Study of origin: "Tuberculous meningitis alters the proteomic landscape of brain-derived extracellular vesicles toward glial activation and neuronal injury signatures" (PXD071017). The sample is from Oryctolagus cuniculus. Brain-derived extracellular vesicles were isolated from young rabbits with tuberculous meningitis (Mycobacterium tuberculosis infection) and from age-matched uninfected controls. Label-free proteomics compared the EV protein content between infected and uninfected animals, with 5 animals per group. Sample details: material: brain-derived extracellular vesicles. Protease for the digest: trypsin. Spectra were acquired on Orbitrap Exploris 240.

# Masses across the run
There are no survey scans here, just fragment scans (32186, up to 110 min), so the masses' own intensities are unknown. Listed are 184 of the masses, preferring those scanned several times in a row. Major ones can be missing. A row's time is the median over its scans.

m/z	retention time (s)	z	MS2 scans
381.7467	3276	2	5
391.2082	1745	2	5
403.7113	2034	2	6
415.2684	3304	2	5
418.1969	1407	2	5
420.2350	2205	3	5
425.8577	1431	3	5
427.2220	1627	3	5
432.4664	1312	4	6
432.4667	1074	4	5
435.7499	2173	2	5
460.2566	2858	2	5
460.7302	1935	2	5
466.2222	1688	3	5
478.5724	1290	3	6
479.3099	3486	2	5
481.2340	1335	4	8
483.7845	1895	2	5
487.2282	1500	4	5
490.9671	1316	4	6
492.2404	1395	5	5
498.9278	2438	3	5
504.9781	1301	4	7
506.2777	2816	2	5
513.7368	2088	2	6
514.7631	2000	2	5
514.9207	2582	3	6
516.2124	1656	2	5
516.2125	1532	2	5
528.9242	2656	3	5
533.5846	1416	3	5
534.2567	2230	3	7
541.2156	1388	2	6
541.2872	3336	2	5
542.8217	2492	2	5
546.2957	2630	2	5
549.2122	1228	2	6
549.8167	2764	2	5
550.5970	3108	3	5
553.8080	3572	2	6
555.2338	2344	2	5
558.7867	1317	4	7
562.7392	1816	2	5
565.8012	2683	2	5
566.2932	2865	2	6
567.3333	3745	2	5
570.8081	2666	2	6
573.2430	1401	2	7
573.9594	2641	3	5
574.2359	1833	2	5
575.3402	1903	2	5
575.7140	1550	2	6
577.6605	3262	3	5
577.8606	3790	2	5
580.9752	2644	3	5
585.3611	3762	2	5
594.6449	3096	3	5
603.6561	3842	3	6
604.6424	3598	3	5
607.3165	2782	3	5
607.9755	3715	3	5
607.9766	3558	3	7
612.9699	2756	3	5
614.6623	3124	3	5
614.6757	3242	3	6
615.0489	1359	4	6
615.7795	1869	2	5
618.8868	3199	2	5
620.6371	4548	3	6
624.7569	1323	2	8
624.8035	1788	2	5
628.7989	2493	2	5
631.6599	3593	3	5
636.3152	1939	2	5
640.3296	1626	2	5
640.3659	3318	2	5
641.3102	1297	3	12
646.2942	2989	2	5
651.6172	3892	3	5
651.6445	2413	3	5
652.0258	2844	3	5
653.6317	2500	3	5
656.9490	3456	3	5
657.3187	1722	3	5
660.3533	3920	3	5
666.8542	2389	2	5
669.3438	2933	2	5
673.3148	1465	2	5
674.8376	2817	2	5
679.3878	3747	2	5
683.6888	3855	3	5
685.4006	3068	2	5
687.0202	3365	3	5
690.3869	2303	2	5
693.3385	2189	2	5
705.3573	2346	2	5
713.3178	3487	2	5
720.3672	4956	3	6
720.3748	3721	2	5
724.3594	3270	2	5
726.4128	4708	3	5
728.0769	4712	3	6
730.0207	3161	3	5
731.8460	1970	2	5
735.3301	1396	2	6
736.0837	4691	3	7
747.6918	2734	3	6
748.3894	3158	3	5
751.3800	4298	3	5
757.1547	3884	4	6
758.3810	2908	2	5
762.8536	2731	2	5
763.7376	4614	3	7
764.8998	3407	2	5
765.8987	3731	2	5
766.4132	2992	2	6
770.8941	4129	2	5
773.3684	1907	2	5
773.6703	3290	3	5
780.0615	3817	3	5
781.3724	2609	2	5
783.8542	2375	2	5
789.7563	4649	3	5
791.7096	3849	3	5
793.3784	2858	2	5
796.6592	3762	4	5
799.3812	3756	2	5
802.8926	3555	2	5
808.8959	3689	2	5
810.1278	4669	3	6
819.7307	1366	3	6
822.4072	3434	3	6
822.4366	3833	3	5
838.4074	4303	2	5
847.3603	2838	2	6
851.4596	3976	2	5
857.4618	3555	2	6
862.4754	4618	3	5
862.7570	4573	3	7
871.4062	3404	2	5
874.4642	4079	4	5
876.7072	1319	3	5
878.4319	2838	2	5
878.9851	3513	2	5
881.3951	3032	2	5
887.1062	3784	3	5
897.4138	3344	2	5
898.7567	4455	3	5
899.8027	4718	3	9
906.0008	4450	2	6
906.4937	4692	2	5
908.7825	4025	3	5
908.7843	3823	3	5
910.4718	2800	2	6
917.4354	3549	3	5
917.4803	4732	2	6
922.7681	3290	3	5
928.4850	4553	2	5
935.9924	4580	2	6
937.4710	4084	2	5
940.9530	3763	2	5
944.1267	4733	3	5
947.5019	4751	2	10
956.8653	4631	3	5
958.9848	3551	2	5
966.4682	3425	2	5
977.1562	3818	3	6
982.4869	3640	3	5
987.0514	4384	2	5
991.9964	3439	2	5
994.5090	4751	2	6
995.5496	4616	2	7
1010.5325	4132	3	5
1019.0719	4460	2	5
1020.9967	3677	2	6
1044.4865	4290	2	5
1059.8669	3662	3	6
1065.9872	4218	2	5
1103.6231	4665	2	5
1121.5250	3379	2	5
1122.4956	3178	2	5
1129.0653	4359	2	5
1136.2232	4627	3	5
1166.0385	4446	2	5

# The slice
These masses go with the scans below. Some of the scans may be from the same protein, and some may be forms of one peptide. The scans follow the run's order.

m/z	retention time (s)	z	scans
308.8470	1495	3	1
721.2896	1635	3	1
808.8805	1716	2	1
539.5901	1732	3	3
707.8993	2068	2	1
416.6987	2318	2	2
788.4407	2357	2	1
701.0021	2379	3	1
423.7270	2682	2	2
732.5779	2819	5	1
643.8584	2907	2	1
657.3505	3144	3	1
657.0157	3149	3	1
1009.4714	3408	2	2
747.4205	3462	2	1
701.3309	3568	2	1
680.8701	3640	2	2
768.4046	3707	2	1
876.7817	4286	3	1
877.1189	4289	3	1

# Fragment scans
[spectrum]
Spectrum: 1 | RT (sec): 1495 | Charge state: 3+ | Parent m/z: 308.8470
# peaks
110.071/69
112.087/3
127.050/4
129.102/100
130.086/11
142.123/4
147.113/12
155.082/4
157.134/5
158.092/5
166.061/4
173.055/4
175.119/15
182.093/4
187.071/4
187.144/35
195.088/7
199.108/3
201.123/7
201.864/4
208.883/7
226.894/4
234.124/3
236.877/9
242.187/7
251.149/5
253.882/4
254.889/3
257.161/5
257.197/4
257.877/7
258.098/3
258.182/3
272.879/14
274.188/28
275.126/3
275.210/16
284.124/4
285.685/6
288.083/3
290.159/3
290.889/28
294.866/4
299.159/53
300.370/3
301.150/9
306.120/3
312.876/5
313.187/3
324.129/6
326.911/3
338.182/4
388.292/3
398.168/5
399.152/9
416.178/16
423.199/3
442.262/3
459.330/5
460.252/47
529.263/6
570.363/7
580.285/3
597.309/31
Rank 1: ITLHGEVR
How sure: very strong, 99%
Other candidates: none
Protein: Tenascin (TNC, G1TW43)
Identified fragments:
110.071: immonium H
112.087: immonium R-NH3
158.092: y1-NH3
175.119: y1
187.071: internal GE
187.144: a2
195.088: internal HG
251.149: internal LH
257.161: y2-NH3
274.188: y2
299.159: y5++
306.120: internal HGE-H2O
324.129: internal HGE
423.199: internal HGEV
460.252: y4
580.285: y5-NH3
597.309: y5

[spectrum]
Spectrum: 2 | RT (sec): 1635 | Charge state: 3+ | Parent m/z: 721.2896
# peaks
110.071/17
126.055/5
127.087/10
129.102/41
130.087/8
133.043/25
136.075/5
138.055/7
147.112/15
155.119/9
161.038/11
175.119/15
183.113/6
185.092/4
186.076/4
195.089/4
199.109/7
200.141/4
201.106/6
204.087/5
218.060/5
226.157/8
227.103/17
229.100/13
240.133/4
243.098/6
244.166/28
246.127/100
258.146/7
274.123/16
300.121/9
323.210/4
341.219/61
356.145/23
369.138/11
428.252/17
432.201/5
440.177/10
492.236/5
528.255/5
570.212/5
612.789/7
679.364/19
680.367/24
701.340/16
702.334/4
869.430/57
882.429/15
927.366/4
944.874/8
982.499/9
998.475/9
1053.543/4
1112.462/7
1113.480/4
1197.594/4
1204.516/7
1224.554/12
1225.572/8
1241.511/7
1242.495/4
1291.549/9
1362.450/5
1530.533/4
Rank 1: C(+57.02)IC(+57.02)NEGHSGEDC(+57.02)SEVSPPK
How sure: strong, 90%
Other candidates: none
Protein: Tenascin (TNC, G1TW43)
Identified fragments:
110.071: immonium H
129.102: y1-H2O
130.087: y1-NH3
133.043: a1
147.112: y1
226.157: y2-H2O
244.166: y2
246.127: a2
274.123: b2
323.210: y3-H2O
341.219: y3
428.252: y4
944.874: y17++
1204.516: y11
1291.549: y12

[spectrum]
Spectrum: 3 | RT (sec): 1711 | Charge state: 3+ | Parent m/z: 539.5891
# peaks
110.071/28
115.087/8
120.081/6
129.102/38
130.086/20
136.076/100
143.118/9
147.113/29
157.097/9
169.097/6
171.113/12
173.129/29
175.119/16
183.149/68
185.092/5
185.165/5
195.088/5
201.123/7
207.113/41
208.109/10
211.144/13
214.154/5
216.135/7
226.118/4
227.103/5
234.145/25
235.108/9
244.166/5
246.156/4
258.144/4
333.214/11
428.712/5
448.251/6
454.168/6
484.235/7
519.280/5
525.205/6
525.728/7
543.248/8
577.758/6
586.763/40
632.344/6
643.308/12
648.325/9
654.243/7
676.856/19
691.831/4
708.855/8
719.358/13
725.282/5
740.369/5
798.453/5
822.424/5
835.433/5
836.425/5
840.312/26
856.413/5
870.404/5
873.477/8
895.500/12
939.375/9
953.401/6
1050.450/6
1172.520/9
Rank 1: YAPISGGDHAEADVSK
How sure: very strong, 99%
Other candidates: none
Protein: Tenascin (TNC, G1TW43)
Identified fragments:
110.071: immonium H
129.102: y1-H2O
130.086: y1-NH3
136.076: immonium Y
147.113: y1
169.097: internal AP
173.129: internal IS-CO
183.149: internal PI-CO
201.123: internal IS
207.113: a2
211.144: internal PI
216.135: y2-H2O
234.145: y2
235.108: b2
258.144: internal ISG
333.214: y3
428.712: y8++
519.280: y5
543.248: y11++
577.758: y12-H2O++
586.763: y12++
643.308: y13++
648.325: y6
691.831: y14++
719.358: y7
856.413: y8
1172.520: y12

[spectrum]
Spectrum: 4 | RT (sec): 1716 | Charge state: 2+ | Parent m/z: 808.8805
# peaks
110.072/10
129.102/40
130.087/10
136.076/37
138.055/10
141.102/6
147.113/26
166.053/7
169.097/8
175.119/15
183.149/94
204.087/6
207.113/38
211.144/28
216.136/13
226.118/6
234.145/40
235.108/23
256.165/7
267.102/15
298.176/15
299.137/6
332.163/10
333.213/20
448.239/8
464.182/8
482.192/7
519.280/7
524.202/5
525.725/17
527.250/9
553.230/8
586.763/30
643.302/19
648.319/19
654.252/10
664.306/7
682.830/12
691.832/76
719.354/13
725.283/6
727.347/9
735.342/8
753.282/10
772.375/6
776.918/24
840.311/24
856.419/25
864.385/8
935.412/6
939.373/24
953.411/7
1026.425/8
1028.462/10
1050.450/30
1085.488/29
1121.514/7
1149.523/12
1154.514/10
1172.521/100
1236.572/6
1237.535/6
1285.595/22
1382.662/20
Same neutral mass as scan 3, at another charge and at about the same time. The peaks in common include scan 3's y5, y6, y7, y8, y12, y12++, y13++ and y14++.
Rank 1: YAPISGGDHAEADVSK
How sure: very strong, 99%
Other candidates: none
Protein: Tenascin (TNC, G1TW43)
Identified fragments:
110.072: immonium H
129.102: y1-H2O
130.087: y1-NH3
136.076: immonium Y
141.102: internal AP-CO
147.113: y1
169.097: internal AP
183.149: internal PI-CO
207.113: a2
211.144: internal PI
216.136: y2-H2O
234.145: y2
235.108: b2
298.176: internal PIS
332.163: b3
333.213: y3
448.239: y4
519.280: y5
527.250: internal PISGGD
586.763: y12++
643.302: y13++
648.319: y6
682.830: y14-H2O++
691.832: y14++
719.354: y7
727.347: y15++
856.419: y8
1028.462: y10
1085.488: y11
1154.514: y12-H2O
1172.521: y12
1285.595: y13
1382.662: y14

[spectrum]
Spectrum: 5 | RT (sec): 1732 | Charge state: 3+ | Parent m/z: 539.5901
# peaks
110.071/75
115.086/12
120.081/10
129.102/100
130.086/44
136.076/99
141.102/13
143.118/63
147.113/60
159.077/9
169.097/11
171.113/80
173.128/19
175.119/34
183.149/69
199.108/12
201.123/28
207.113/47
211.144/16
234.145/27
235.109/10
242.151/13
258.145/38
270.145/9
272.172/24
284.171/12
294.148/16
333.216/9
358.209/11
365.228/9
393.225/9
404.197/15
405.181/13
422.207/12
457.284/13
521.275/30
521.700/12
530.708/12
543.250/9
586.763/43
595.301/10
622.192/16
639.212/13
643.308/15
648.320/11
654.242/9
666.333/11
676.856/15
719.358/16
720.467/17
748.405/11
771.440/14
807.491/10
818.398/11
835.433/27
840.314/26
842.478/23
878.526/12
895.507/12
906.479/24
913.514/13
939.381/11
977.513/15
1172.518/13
Same neutral mass as scan 4, in a different charge state and at about the same time. Shared peaks include that scan's y1, y2, y3, y6, y7, y12, y12++ and y13++.
Rank 1: YAPISGGDHAEADVSK
How sure: very strong, 99%
Other candidates: none
Protein: Tenascin (TNC, G1TW43)
Identified fragments:
110.071: immonium H
129.102: y1-H2O
130.086: y1-NH3
136.076: immonium Y
147.113: y1
207.113: a2
234.145: y2
235.109: b2
258.145: internal ISG
333.216: y3
543.250: y11++
586.763: y12++
643.308: y13++
648.320: y6
719.358: y7
1172.518: y12
Probable second peptide in the scan: VAASNIVQM(+15.99)K, 2+, precursor 538.79. Ions: b2 171.113, b3 242.151, y2 294.148, y3 422.207, y4 521.275, y6 748.405, y7 835.433, y8 906.479, y9 977.513

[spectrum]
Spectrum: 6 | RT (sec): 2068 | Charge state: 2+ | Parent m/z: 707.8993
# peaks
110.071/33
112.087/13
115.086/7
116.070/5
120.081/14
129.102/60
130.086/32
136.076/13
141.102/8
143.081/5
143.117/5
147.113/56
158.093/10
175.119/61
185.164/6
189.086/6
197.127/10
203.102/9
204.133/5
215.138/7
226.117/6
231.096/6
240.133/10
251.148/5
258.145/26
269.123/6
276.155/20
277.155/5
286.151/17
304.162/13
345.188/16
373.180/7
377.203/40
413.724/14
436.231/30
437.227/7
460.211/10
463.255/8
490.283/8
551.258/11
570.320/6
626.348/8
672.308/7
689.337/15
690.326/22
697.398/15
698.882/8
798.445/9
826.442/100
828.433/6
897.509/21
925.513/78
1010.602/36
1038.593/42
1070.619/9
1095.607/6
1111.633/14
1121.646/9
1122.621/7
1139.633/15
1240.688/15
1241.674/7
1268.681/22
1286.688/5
Rank 1: STRPLAAEVITEK
How sure: very strong, 99%
Other candidates: none
Protein: Tenascin (TNC, G1TW43)
Identified fragments:
112.087: immonium R-NH3
115.086: internal AA-CO
129.102: y1-H2O
130.086: y1-NH3
143.081: internal AA
147.113: y1
189.086: b2
197.127: internal IT-H2O
203.102: internal TE-CO
215.138: internal IT
231.096: internal TE
258.145: y2-H2O
276.155: y2
345.188: b3
377.203: y3
413.724: b8++
463.255: b9++
490.283: y4
570.320: b11++
697.398: b7
798.445: a8
826.442: b8
897.509: a9
925.513: b9
1010.602: a10
1038.593: b10
1070.619: y10
1122.621: b11-NH3
1139.633: b11
1240.688: a12
1268.681: b12

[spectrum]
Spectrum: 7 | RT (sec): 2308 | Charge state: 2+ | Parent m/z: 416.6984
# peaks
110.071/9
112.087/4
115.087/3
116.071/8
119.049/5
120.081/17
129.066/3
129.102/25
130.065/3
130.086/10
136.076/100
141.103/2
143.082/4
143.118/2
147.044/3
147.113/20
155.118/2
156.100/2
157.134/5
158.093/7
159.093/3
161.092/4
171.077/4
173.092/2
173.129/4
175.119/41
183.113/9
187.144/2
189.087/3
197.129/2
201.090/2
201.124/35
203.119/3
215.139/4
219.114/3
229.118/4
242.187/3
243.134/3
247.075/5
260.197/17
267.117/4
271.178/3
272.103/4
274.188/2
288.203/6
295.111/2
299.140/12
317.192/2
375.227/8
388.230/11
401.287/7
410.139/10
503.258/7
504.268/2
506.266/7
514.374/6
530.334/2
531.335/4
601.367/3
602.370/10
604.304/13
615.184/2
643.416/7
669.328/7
Rank 1: unknown

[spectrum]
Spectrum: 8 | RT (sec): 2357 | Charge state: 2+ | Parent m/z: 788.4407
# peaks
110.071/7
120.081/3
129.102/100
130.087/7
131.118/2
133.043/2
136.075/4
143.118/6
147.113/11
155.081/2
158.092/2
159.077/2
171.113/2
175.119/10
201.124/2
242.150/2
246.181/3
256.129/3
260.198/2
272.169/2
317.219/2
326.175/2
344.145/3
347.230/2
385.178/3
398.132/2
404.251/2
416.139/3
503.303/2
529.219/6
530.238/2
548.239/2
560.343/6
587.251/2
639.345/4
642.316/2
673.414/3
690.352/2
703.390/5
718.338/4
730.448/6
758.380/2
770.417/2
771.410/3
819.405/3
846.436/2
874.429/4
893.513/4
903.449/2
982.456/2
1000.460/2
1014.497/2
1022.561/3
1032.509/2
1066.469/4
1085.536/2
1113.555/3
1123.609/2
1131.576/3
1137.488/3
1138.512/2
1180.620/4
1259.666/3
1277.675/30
Rank 1: GLKPGTEYGIGVSAVK
How sure: very strong, 99%
Other candidates: none
Protein: Tenascin (TNC, G1TW43)
Identified fragments:
129.102: y1-H2O
130.087: y1-NH3
136.075: immonium Y
143.118: a2
147.113: y1
171.113: b2
246.181: y2
256.129: internal PGT
317.219: y3
404.251: y4
548.239: internal PGTEY
560.343: y6
639.345: y13++
703.390: y14++
730.448: y8
846.436: b8
893.513: y9
903.449: b9
1022.561: y10
1123.609: y11
1180.620: y12
1259.666: b13
1277.675: y13

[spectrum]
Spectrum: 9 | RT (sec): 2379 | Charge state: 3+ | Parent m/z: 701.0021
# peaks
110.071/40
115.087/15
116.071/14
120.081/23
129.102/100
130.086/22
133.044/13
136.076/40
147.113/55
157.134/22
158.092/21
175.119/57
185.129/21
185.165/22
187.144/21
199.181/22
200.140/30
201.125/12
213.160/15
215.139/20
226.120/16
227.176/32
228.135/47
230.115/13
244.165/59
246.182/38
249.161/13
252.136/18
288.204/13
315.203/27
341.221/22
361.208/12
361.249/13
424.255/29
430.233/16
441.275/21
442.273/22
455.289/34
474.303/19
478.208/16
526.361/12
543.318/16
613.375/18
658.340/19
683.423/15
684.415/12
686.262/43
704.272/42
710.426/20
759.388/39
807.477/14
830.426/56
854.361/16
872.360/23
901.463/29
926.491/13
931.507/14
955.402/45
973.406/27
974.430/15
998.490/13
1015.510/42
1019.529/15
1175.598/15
Rank 1: EDKESDPATINAATDLDAPK
How sure: very strong, 99%
Other candidates: none
Protein: Tenascin (TNC, G1TW43)
Identified fragments:
129.102: y1-H2O
130.086: y1-NH3
147.113: y1
244.165: y2
315.203: y3
430.233: y4
478.208: b9-H2O++
543.318: y5
658.340: y6
686.262: b6-H2O
704.272: b6
759.388: y7
830.426: y8
854.361: b8-H2O
872.360: b8
901.463: y9
955.402: b9-H2O
973.406: b9
1015.510: y10

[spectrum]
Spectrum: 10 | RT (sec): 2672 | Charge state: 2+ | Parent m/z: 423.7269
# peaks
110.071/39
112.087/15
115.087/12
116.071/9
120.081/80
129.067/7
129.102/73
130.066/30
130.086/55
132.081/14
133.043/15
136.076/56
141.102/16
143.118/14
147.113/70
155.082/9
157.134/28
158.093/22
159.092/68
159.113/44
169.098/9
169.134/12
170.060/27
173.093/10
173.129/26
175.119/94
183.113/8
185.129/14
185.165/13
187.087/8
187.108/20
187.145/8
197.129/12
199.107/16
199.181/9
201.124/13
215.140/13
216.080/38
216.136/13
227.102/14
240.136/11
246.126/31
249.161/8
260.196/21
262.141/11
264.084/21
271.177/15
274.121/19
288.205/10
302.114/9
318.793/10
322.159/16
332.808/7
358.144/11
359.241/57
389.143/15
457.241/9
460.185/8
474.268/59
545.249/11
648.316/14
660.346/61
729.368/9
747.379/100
Rank 1: VSWDALR
How sure: very strong, 99%
Other candidates: none
Protein: Tenascin (TNC, G1TW43)
Identified fragments:
112.087: immonium R-NH3
158.093: y1-NH3
159.092: immonium W
159.113: a2
169.098: b2-H2O
175.119: y1
187.108: b2
271.177: y2-NH3
288.205: y2
359.241: y3
389.143: internal SWD
457.241: y4-NH3
460.185: internal SWDA
474.268: y4
660.346: y5
729.368: y6-H2O
747.379: y6

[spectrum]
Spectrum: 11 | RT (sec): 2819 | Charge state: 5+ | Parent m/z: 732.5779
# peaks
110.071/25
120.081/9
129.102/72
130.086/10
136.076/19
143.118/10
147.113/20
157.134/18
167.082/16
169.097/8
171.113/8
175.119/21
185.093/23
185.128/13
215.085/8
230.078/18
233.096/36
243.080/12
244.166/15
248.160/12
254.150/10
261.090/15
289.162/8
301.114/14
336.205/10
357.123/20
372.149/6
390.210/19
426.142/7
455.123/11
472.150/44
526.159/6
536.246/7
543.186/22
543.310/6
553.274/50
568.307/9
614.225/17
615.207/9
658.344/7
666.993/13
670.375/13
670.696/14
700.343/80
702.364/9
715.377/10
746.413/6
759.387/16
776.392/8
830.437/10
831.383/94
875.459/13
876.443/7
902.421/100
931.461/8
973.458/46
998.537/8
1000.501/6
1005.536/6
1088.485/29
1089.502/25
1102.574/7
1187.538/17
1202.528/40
Rank 1: GLKPGTEYGIGVSAVKEDKESDPATINAATDLDAPK via the M+1 peak
How sure: weak, 60%
Other candidates: none
Protein: Tenascin (TNC, G1TW43), if the peptide is right
Identified fragments:
129.102: y1-H2O
130.086: y1-NH3
136.076: immonium Y
143.118: a2
147.113: y1
171.113: b2
244.166: y2
543.310: y5
658.344: y6
715.377: b15++
759.387: y7
830.437: y8
998.537: b10-H2O

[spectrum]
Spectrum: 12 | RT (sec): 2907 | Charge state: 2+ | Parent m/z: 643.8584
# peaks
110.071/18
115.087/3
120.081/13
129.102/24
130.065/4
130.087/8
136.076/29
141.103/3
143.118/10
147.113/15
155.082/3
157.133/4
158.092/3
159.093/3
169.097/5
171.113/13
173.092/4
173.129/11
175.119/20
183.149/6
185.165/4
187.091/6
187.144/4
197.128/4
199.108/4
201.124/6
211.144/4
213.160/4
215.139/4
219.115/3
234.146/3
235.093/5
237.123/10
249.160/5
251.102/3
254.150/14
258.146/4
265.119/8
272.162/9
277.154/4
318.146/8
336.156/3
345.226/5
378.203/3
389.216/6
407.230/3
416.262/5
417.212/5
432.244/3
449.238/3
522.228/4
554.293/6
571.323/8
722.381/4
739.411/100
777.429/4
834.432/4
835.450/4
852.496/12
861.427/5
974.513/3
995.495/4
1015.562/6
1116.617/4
Rank 1: VATYLPAPEGLR
How sure: very strong, 99%
Other candidates: none
Protein: Tenascin (TNC, G1TW43)
Identified fragments:
136.076: immonium Y
141.103: internal PA-CO
143.118: a2
155.082: internal AT-H2O
158.092: y1-NH3
169.097: internal PA
171.113: b2
173.092: internal AT
175.119: y1
183.149: internal LP-CO
211.144: internal LP
237.123: internal TY-CO
249.160: internal YL-CO
254.150: b3-H2O
265.119: internal TY
272.162: b3
277.154: internal YL
318.146: internal ATY-H2O
336.156: internal ATY
345.226: y3
378.203: internal TYL
417.212: b4-H2O
449.238: internal ATYL
554.293: y5-NH3
571.323: y5
722.381: y7-NH3
739.411: y7
852.496: y8
1015.562: y9
1116.617: y10

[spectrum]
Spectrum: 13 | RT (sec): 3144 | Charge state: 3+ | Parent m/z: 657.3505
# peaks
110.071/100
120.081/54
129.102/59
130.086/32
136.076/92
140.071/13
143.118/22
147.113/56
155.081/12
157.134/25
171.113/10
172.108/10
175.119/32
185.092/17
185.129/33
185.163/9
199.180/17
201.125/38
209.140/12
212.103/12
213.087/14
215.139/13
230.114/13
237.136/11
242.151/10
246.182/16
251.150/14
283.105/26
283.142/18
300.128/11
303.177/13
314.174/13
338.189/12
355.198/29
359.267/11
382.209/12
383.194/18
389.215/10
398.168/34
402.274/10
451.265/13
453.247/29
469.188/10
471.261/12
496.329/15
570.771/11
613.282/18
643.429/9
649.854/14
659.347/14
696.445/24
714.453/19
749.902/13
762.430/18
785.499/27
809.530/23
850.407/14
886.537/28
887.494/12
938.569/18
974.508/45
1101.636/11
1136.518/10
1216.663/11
Rank 1: QTGLAPGQDYEISLHIVK via the M+1 peak
How sure: very strong, 99%
Other candidates: none
Protein: Tenascin (TNC, G1TW43)
Identified fragments:
110.071: immonium H
129.102: y1-H2O
130.086: y1-NH3
136.076: immonium Y
147.113: y1
212.103: b2-H2O
213.087: b2-NH3
230.114: b2
242.151: internal GLA
246.182: y2
283.142: internal PGQ
359.267: y3
382.209: b4-H2O
383.194: b4-NH3
398.168: internal PGQD
451.265: internal ISLH
453.247: b5-H2O
471.261: b5
496.329: y4
696.445: y6
749.902: y13++
809.530: y7
850.407: b9-H2O
938.569: y8
1101.636: y9
1216.663: y10

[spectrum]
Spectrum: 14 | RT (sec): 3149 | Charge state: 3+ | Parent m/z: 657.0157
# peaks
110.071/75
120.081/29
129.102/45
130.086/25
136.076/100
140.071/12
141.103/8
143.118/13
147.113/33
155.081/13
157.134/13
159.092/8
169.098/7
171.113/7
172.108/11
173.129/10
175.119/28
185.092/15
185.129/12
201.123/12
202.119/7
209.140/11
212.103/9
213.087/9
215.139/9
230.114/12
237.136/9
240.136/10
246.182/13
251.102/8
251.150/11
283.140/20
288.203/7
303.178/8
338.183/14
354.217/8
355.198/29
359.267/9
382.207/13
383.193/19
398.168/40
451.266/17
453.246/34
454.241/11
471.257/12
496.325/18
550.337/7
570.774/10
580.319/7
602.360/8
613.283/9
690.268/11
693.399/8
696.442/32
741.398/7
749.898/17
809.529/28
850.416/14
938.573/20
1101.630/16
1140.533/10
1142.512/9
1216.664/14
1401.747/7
Rank 1: QTGLAPGQDYEISLHIVK
How sure: very strong, 99%
Other candidates: none
Protein: Tenascin (TNC, G1TW43)
Identified fragments:
110.071: immonium H
129.102: y1-H2O
130.086: y1-NH3
136.076: immonium Y
141.103: internal AP-CO
143.118: internal GL-CO
147.113: y1
155.081: internal PG
157.134: internal LA-CO
169.098: internal AP
171.113: internal GL
173.129: internal IS-CO
185.129: internal LA
201.123: internal IS
202.119: a2
212.103: b2-H2O
213.087: b2-NH3
230.114: b2
246.182: y2
251.150: internal LH
283.140: internal PGQ
338.183: internal SLH
359.267: y3
382.207: b4-H2O
383.193: b4-NH3
398.168: internal PGQD
451.266: internal ISLH
453.246: b5-H2O
471.257: b5
496.325: y4
696.442: y6
749.898: y13++
809.529: y7
850.416: b9-H2O
938.573: y8
1101.630: y9
1142.512: b11-H2O
1216.664: y10
1401.747: y12

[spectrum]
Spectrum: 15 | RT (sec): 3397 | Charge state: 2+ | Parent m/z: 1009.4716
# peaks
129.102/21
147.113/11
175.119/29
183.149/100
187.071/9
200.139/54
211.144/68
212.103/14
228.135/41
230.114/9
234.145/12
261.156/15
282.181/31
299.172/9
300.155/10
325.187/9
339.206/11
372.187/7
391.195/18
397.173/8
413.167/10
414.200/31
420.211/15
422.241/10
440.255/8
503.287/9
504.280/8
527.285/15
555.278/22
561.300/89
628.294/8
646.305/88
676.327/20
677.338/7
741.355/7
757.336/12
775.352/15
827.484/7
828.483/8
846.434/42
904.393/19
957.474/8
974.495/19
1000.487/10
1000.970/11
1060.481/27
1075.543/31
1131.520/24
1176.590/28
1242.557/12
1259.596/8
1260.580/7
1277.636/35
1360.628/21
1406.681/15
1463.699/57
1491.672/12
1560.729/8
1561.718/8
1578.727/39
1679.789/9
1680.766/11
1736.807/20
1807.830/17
Rank 1: NIADLMTQAGVEEPEGESK
How sure: very strong, 99%
Other candidates: none
Protein: Heat shock factor-binding protein 1 (HSBP1, G1SF44)
Identified fragments:
129.102: y1-H2O
147.113: y1
200.139: a2
228.135: b2
234.145: y2
299.172: b3
300.155: internal IAD
397.173: b4-NH3
413.167: internal EPEG
414.200: b4
420.211: y4
527.285: b5
628.294: y6-H2O
646.305: y6
741.355: b7-H2O
757.336: y7-H2O
775.352: y7
904.393: y8
1000.970: prec-NH3++
1060.481: y10
1131.520: y11
1242.557: y12-NH3
1360.628: y13
1491.672: y14

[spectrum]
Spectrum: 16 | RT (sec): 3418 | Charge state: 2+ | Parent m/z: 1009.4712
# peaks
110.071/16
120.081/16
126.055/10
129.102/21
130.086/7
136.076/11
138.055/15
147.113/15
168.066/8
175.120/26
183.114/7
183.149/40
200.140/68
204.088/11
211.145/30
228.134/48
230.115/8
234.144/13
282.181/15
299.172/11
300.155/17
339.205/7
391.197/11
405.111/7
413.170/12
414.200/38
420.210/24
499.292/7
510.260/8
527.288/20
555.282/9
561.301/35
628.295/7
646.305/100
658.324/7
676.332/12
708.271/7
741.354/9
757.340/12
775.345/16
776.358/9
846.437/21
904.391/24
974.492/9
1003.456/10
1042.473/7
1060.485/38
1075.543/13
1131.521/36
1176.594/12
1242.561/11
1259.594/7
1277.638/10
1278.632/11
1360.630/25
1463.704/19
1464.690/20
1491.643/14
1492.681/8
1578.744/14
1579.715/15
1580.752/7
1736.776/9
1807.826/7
The same precursor as scan 15 and at about the same time. Shared peaks include scan 15's y2, y4, y6, y7, y8, y10, y11 and y13.
Rank 1: NIADLMTQAGVEEPEGESK
How sure: very strong, 99%
Other candidates: none
Protein: Heat shock factor-binding protein 1 (HSBP1, G1SF44)
Identified fragments:
129.102: y1-H2O
130.086: y1-NH3
147.113: y1
200.140: a2
228.134: b2
230.115: internal TQ
234.144: y2
299.172: b3
300.155: internal IAD
413.170: internal EPEG
414.200: b4
420.210: y4
499.292: a5
510.260: b5-NH3
527.288: b5
628.295: y6-H2O
646.305: y6
658.324: b6
741.354: b7-H2O
757.340: y7-H2O
775.345: y7
904.391: y8
1003.456: y9
1042.473: y10-H2O
1060.485: y10
1131.521: y11
1242.561: y12-NH3
1259.594: y12
1360.630: y13

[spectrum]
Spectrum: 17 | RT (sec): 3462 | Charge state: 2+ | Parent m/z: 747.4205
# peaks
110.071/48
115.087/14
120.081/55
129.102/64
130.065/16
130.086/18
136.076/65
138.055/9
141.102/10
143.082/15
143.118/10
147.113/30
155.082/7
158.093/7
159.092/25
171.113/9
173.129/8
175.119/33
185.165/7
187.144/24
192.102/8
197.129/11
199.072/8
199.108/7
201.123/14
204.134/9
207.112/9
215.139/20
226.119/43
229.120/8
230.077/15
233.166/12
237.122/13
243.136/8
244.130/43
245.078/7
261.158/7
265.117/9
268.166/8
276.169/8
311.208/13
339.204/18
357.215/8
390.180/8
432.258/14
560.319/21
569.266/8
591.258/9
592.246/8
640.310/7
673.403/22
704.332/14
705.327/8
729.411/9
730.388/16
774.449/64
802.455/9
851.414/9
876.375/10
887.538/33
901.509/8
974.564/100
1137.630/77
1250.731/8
Rank 1: AATLYSITIQGVTR
How sure: very strong, 99%
Other candidates: none
Protein: Tenascin (TNC, G1TW43)
Identified fragments:
115.087: a2
136.076: immonium Y
143.082: b2
158.093: y1-NH3
173.129: internal SI-CO
175.119: y1
187.144: internal TL-CO
197.129: internal TL-H2O
201.123: internal SI
215.139: internal TL
226.119: b3-H2O
244.130: b3
276.169: y2
339.204: b4-H2O
357.215: b4
432.258: y4
560.319: y5
673.403: y6
774.449: y7
887.538: y8
974.564: y9
1137.630: y10
1250.731: y11

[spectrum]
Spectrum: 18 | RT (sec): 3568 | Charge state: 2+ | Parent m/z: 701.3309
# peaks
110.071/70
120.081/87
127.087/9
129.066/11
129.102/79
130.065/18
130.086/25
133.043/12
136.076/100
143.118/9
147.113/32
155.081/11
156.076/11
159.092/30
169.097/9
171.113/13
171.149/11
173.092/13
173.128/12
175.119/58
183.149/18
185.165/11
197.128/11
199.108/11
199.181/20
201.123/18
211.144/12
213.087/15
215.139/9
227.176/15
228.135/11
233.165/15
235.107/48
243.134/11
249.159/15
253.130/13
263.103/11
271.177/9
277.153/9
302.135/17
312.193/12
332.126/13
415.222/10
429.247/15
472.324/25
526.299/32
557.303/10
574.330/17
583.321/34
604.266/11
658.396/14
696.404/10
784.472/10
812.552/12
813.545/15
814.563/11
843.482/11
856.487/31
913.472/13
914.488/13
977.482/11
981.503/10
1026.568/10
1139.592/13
Rank 1: DFSATDLSEFAAK
How sure: strong, 90%
Other candidates: none
Protein: Acetyl-CoA acyltransferase 2 (ACAA2, A0A5F9C1N1)
Identified fragments:
120.081: immonium F
129.102: y1-H2O
130.086: y1-NH3
147.113: y1
201.123: y2-NH3
235.107: a2
263.103: b2
271.177: y3-H2O
332.126: b3-H2O
981.503: y9

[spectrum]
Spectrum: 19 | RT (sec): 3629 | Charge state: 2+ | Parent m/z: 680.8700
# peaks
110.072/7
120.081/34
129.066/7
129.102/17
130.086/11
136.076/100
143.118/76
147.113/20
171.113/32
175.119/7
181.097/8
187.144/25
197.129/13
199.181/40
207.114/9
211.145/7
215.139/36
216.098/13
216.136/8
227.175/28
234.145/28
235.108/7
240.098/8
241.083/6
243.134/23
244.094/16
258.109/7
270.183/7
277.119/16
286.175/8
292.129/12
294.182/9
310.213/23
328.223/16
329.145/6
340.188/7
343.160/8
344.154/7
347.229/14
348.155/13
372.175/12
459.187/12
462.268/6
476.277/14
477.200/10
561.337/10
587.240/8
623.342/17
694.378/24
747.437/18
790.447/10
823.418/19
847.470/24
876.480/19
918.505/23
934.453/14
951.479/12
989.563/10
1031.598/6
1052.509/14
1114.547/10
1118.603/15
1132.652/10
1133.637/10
Rank 1: LEELESVVSSLR
How sure: strong, 90%
Other candidates: none
Protein: Tenascin (TNC, G1TW43)
Identified fragments:
175.119: y1
215.139: a2
243.134: b2
372.175: b3
462.268: y4
561.337: y5
747.437: y7
876.480: y8
989.563: y9
1118.603: y10
Probable second peptide in the scan: GIVDQSQQAYQEAFEISK, 3+, precursor 681.00. Ions: y1 147.113, b2 171.113, y2 234.145, b3 270.183, y3 347.229, y5 623.342, y6 694.378, y7 823.418, y8 951.479, y9 1114.547

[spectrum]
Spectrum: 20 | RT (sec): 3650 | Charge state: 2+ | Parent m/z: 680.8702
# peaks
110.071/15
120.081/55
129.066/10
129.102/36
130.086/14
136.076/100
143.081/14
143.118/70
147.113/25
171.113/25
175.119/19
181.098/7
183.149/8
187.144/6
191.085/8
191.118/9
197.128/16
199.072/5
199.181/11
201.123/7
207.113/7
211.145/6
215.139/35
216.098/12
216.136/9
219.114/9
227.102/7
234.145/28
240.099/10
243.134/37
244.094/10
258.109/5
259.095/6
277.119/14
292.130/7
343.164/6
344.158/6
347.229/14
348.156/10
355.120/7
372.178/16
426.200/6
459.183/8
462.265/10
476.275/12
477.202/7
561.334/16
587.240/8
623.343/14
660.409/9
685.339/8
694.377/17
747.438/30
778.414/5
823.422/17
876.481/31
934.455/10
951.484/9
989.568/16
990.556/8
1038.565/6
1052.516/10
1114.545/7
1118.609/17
The same precursor as scan 19 and at about the same time. Recurring here: scan 19's b3, y1, y4, y5, y7, y8, y9 and y10.
Rank 1: LEELESVVSSLR
How sure: very strong, 99%
Other candidates: none
Protein: Tenascin (TNC, G1TW43)
Identified fragments:
175.119: y1
215.139: a2
243.134: b2
372.178: b3
462.265: y4
561.334: y5
660.409: y6
747.438: y7
876.481: y8
989.568: y9
1118.609: y10
Probable second peptide in the scan: GIVDQSQQAYQEAFEISK, 3+, precursor 681.00. Ions: y1 147.113, b2 171.113, y2 234.145, y3 347.229, y4 476.275, y5 623.343, y6 694.377, y7 823.422, y8 951.484, y9 1114.545

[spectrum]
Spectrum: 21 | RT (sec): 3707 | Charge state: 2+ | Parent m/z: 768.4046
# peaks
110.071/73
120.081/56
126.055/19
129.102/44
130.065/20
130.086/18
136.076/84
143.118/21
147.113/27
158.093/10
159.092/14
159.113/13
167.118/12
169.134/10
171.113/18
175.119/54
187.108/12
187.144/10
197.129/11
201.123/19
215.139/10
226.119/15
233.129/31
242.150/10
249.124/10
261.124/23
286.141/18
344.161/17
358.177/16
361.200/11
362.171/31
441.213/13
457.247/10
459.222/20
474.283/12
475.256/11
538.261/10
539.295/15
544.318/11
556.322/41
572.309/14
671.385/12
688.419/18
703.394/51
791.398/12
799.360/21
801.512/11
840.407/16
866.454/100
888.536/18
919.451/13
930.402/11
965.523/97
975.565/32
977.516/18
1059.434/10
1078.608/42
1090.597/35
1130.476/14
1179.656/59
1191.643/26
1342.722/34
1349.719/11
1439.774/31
Rank 1: VSGTTDSSLTLLWR
How sure: very strong, 99%
Other candidates: none
Protein: Tenascin (TNC, G1TW43)
Identified fragments:
158.093: y1-NH3
159.092: immonium W
159.113: a2
175.119: y1
187.108: b2
226.119: b3-H2O
361.200: y2
474.283: y3
671.385: y5-NH3
688.419: y5
801.512: y6
888.536: y7
975.565: y8
1090.597: y9
1191.643: y10
1349.719: y12
Probable second peptide in the scan: PPYTIVYFPVQGR, 2+, precursor 768.91. Ions: b3 358.177, y5 556.322, b5 572.309, y6 703.394, y7 866.454, y8 965.523, y9 1078.608, y10 1179.656, y11 1342.722, y12 1439.774

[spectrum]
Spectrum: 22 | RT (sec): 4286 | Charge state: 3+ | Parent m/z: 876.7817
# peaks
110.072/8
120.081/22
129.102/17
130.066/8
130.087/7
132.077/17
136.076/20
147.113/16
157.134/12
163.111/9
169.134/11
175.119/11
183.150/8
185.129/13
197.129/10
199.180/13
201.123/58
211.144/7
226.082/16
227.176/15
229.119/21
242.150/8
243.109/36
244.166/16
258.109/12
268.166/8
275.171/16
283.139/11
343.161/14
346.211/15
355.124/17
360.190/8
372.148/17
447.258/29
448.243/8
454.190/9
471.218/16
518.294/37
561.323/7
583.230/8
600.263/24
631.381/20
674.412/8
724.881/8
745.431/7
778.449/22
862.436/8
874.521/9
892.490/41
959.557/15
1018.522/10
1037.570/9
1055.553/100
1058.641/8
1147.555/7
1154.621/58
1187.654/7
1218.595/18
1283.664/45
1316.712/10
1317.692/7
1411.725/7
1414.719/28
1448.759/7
Rank 1: DSTSYILTGLEPGQEYSILLTAEK
How sure: strong, 90%
Other candidates: none
Protein: Tenascin (TNC, G1TW43)
Identified fragments:
129.102: y1-H2O
130.066: y2-NH3++
130.087: y1-NH3
136.076: immonium Y
147.113: y1
448.243: y4
561.323: y5
674.412: y6
724.881: y13++
874.521: y8
1037.570: y9
1448.759: y13
Probable second peptide in the scan: DINQEVYNFLATAGAK, 2+, precursor 877.44. Ions: b2 229.119, y3 275.171, b3 343.161, y5 447.258, b4 471.218, y6 518.294, b5 600.263, y8 778.449, y9 892.490, y10 1055.553, y11 1154.621, y12 1283.664, y13 1411.725

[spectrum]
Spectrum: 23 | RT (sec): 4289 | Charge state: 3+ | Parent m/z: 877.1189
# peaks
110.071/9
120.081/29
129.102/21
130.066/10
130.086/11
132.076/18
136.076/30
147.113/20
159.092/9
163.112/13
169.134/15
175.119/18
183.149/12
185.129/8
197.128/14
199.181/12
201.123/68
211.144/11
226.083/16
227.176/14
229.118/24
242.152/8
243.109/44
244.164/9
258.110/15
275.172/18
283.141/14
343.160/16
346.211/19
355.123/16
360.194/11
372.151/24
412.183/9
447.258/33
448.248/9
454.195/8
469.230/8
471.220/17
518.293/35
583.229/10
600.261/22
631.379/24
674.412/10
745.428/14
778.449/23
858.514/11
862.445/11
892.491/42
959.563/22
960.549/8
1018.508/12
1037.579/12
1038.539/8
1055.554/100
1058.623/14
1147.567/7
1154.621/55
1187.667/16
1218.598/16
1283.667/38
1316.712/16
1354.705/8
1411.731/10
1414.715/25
Rank 1: DSTSYILTGLEPGQEYSILLTAEK via the M+1 peak
How sure: weak, 40%
Other candidates: RFLWAEVSFFAKWWDNISAQK - very weak, 20%
Protein: Tenascin (TNC, G1TW43), if the peptide is right
Identified fragments under the best match:
129.102: y1-H2O
130.066: y2-NH3++
130.086: y1-NH3
136.076: immonium Y
147.113: y1
448.248: y4
674.412: y6
1037.579: y9
1154.621: y21-NH3++

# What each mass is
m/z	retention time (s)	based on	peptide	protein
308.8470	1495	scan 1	ITLHGEVR	TNC
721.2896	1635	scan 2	C(+57.02)IC(+57.02)NEGHSGEDC(+57.02)SEVSPPK	TNC
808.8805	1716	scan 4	YAPISGGDHAEADVSK	TNC
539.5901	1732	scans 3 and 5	YAPISGGDHAEADVSK	TNC
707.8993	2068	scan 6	STRPLAAEVITEK	TNC
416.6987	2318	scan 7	no label	-
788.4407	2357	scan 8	GLKPGTEYGIGVSAVK	TNC
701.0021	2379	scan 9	EDKESDPATINAATDLDAPK	TNC
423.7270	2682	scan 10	VSWDALR	TNC
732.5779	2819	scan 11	GLKPGTEYGIGVSAVKEDKESDPATINAATDLDAPK via the M+1 peak (uncertain)	TNC, if the peptide is right
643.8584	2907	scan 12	VATYLPAPEGLR	TNC
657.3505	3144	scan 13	QTGLAPGQDYEISLHIVK via the M+1 peak	TNC
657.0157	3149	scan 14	QTGLAPGQDYEISLHIVK	TNC
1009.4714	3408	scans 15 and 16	NIADLMTQAGVEEPEGESK	HSBP1
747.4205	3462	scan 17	AATLYSITIQGVTR	TNC
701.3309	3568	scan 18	DFSATDLSEFAAK	ACAA2
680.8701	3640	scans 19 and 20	LEELESVVSSLR	TNC
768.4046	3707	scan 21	VSGTTDSSLTLLWR	TNC
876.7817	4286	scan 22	DSTSYILTGLEPGQEYSILLTAEK	TNC
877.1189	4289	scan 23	DSTSYILTGLEPGQEYSILLTAEK via the M+1 peak (only a guess)	TNC, if the peptide is right

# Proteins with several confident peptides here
- Scans 1, 2, 3, 4, 5, 6, 8, 9, 10, 12, 13, 14, 17, 19, 20, 21 and 22: 13 peptides of Tenascin (TNC, G1TW43). These scans cover residues 126-137, 609-627, 708-719, 770-787, 927-942, 954-989, 993-1006, 1034-1057, 1227-1240, 1267-1273, 1324-1331 and 1334-1346 of its 2384 residues. Scans 11 and 23 may belong here too.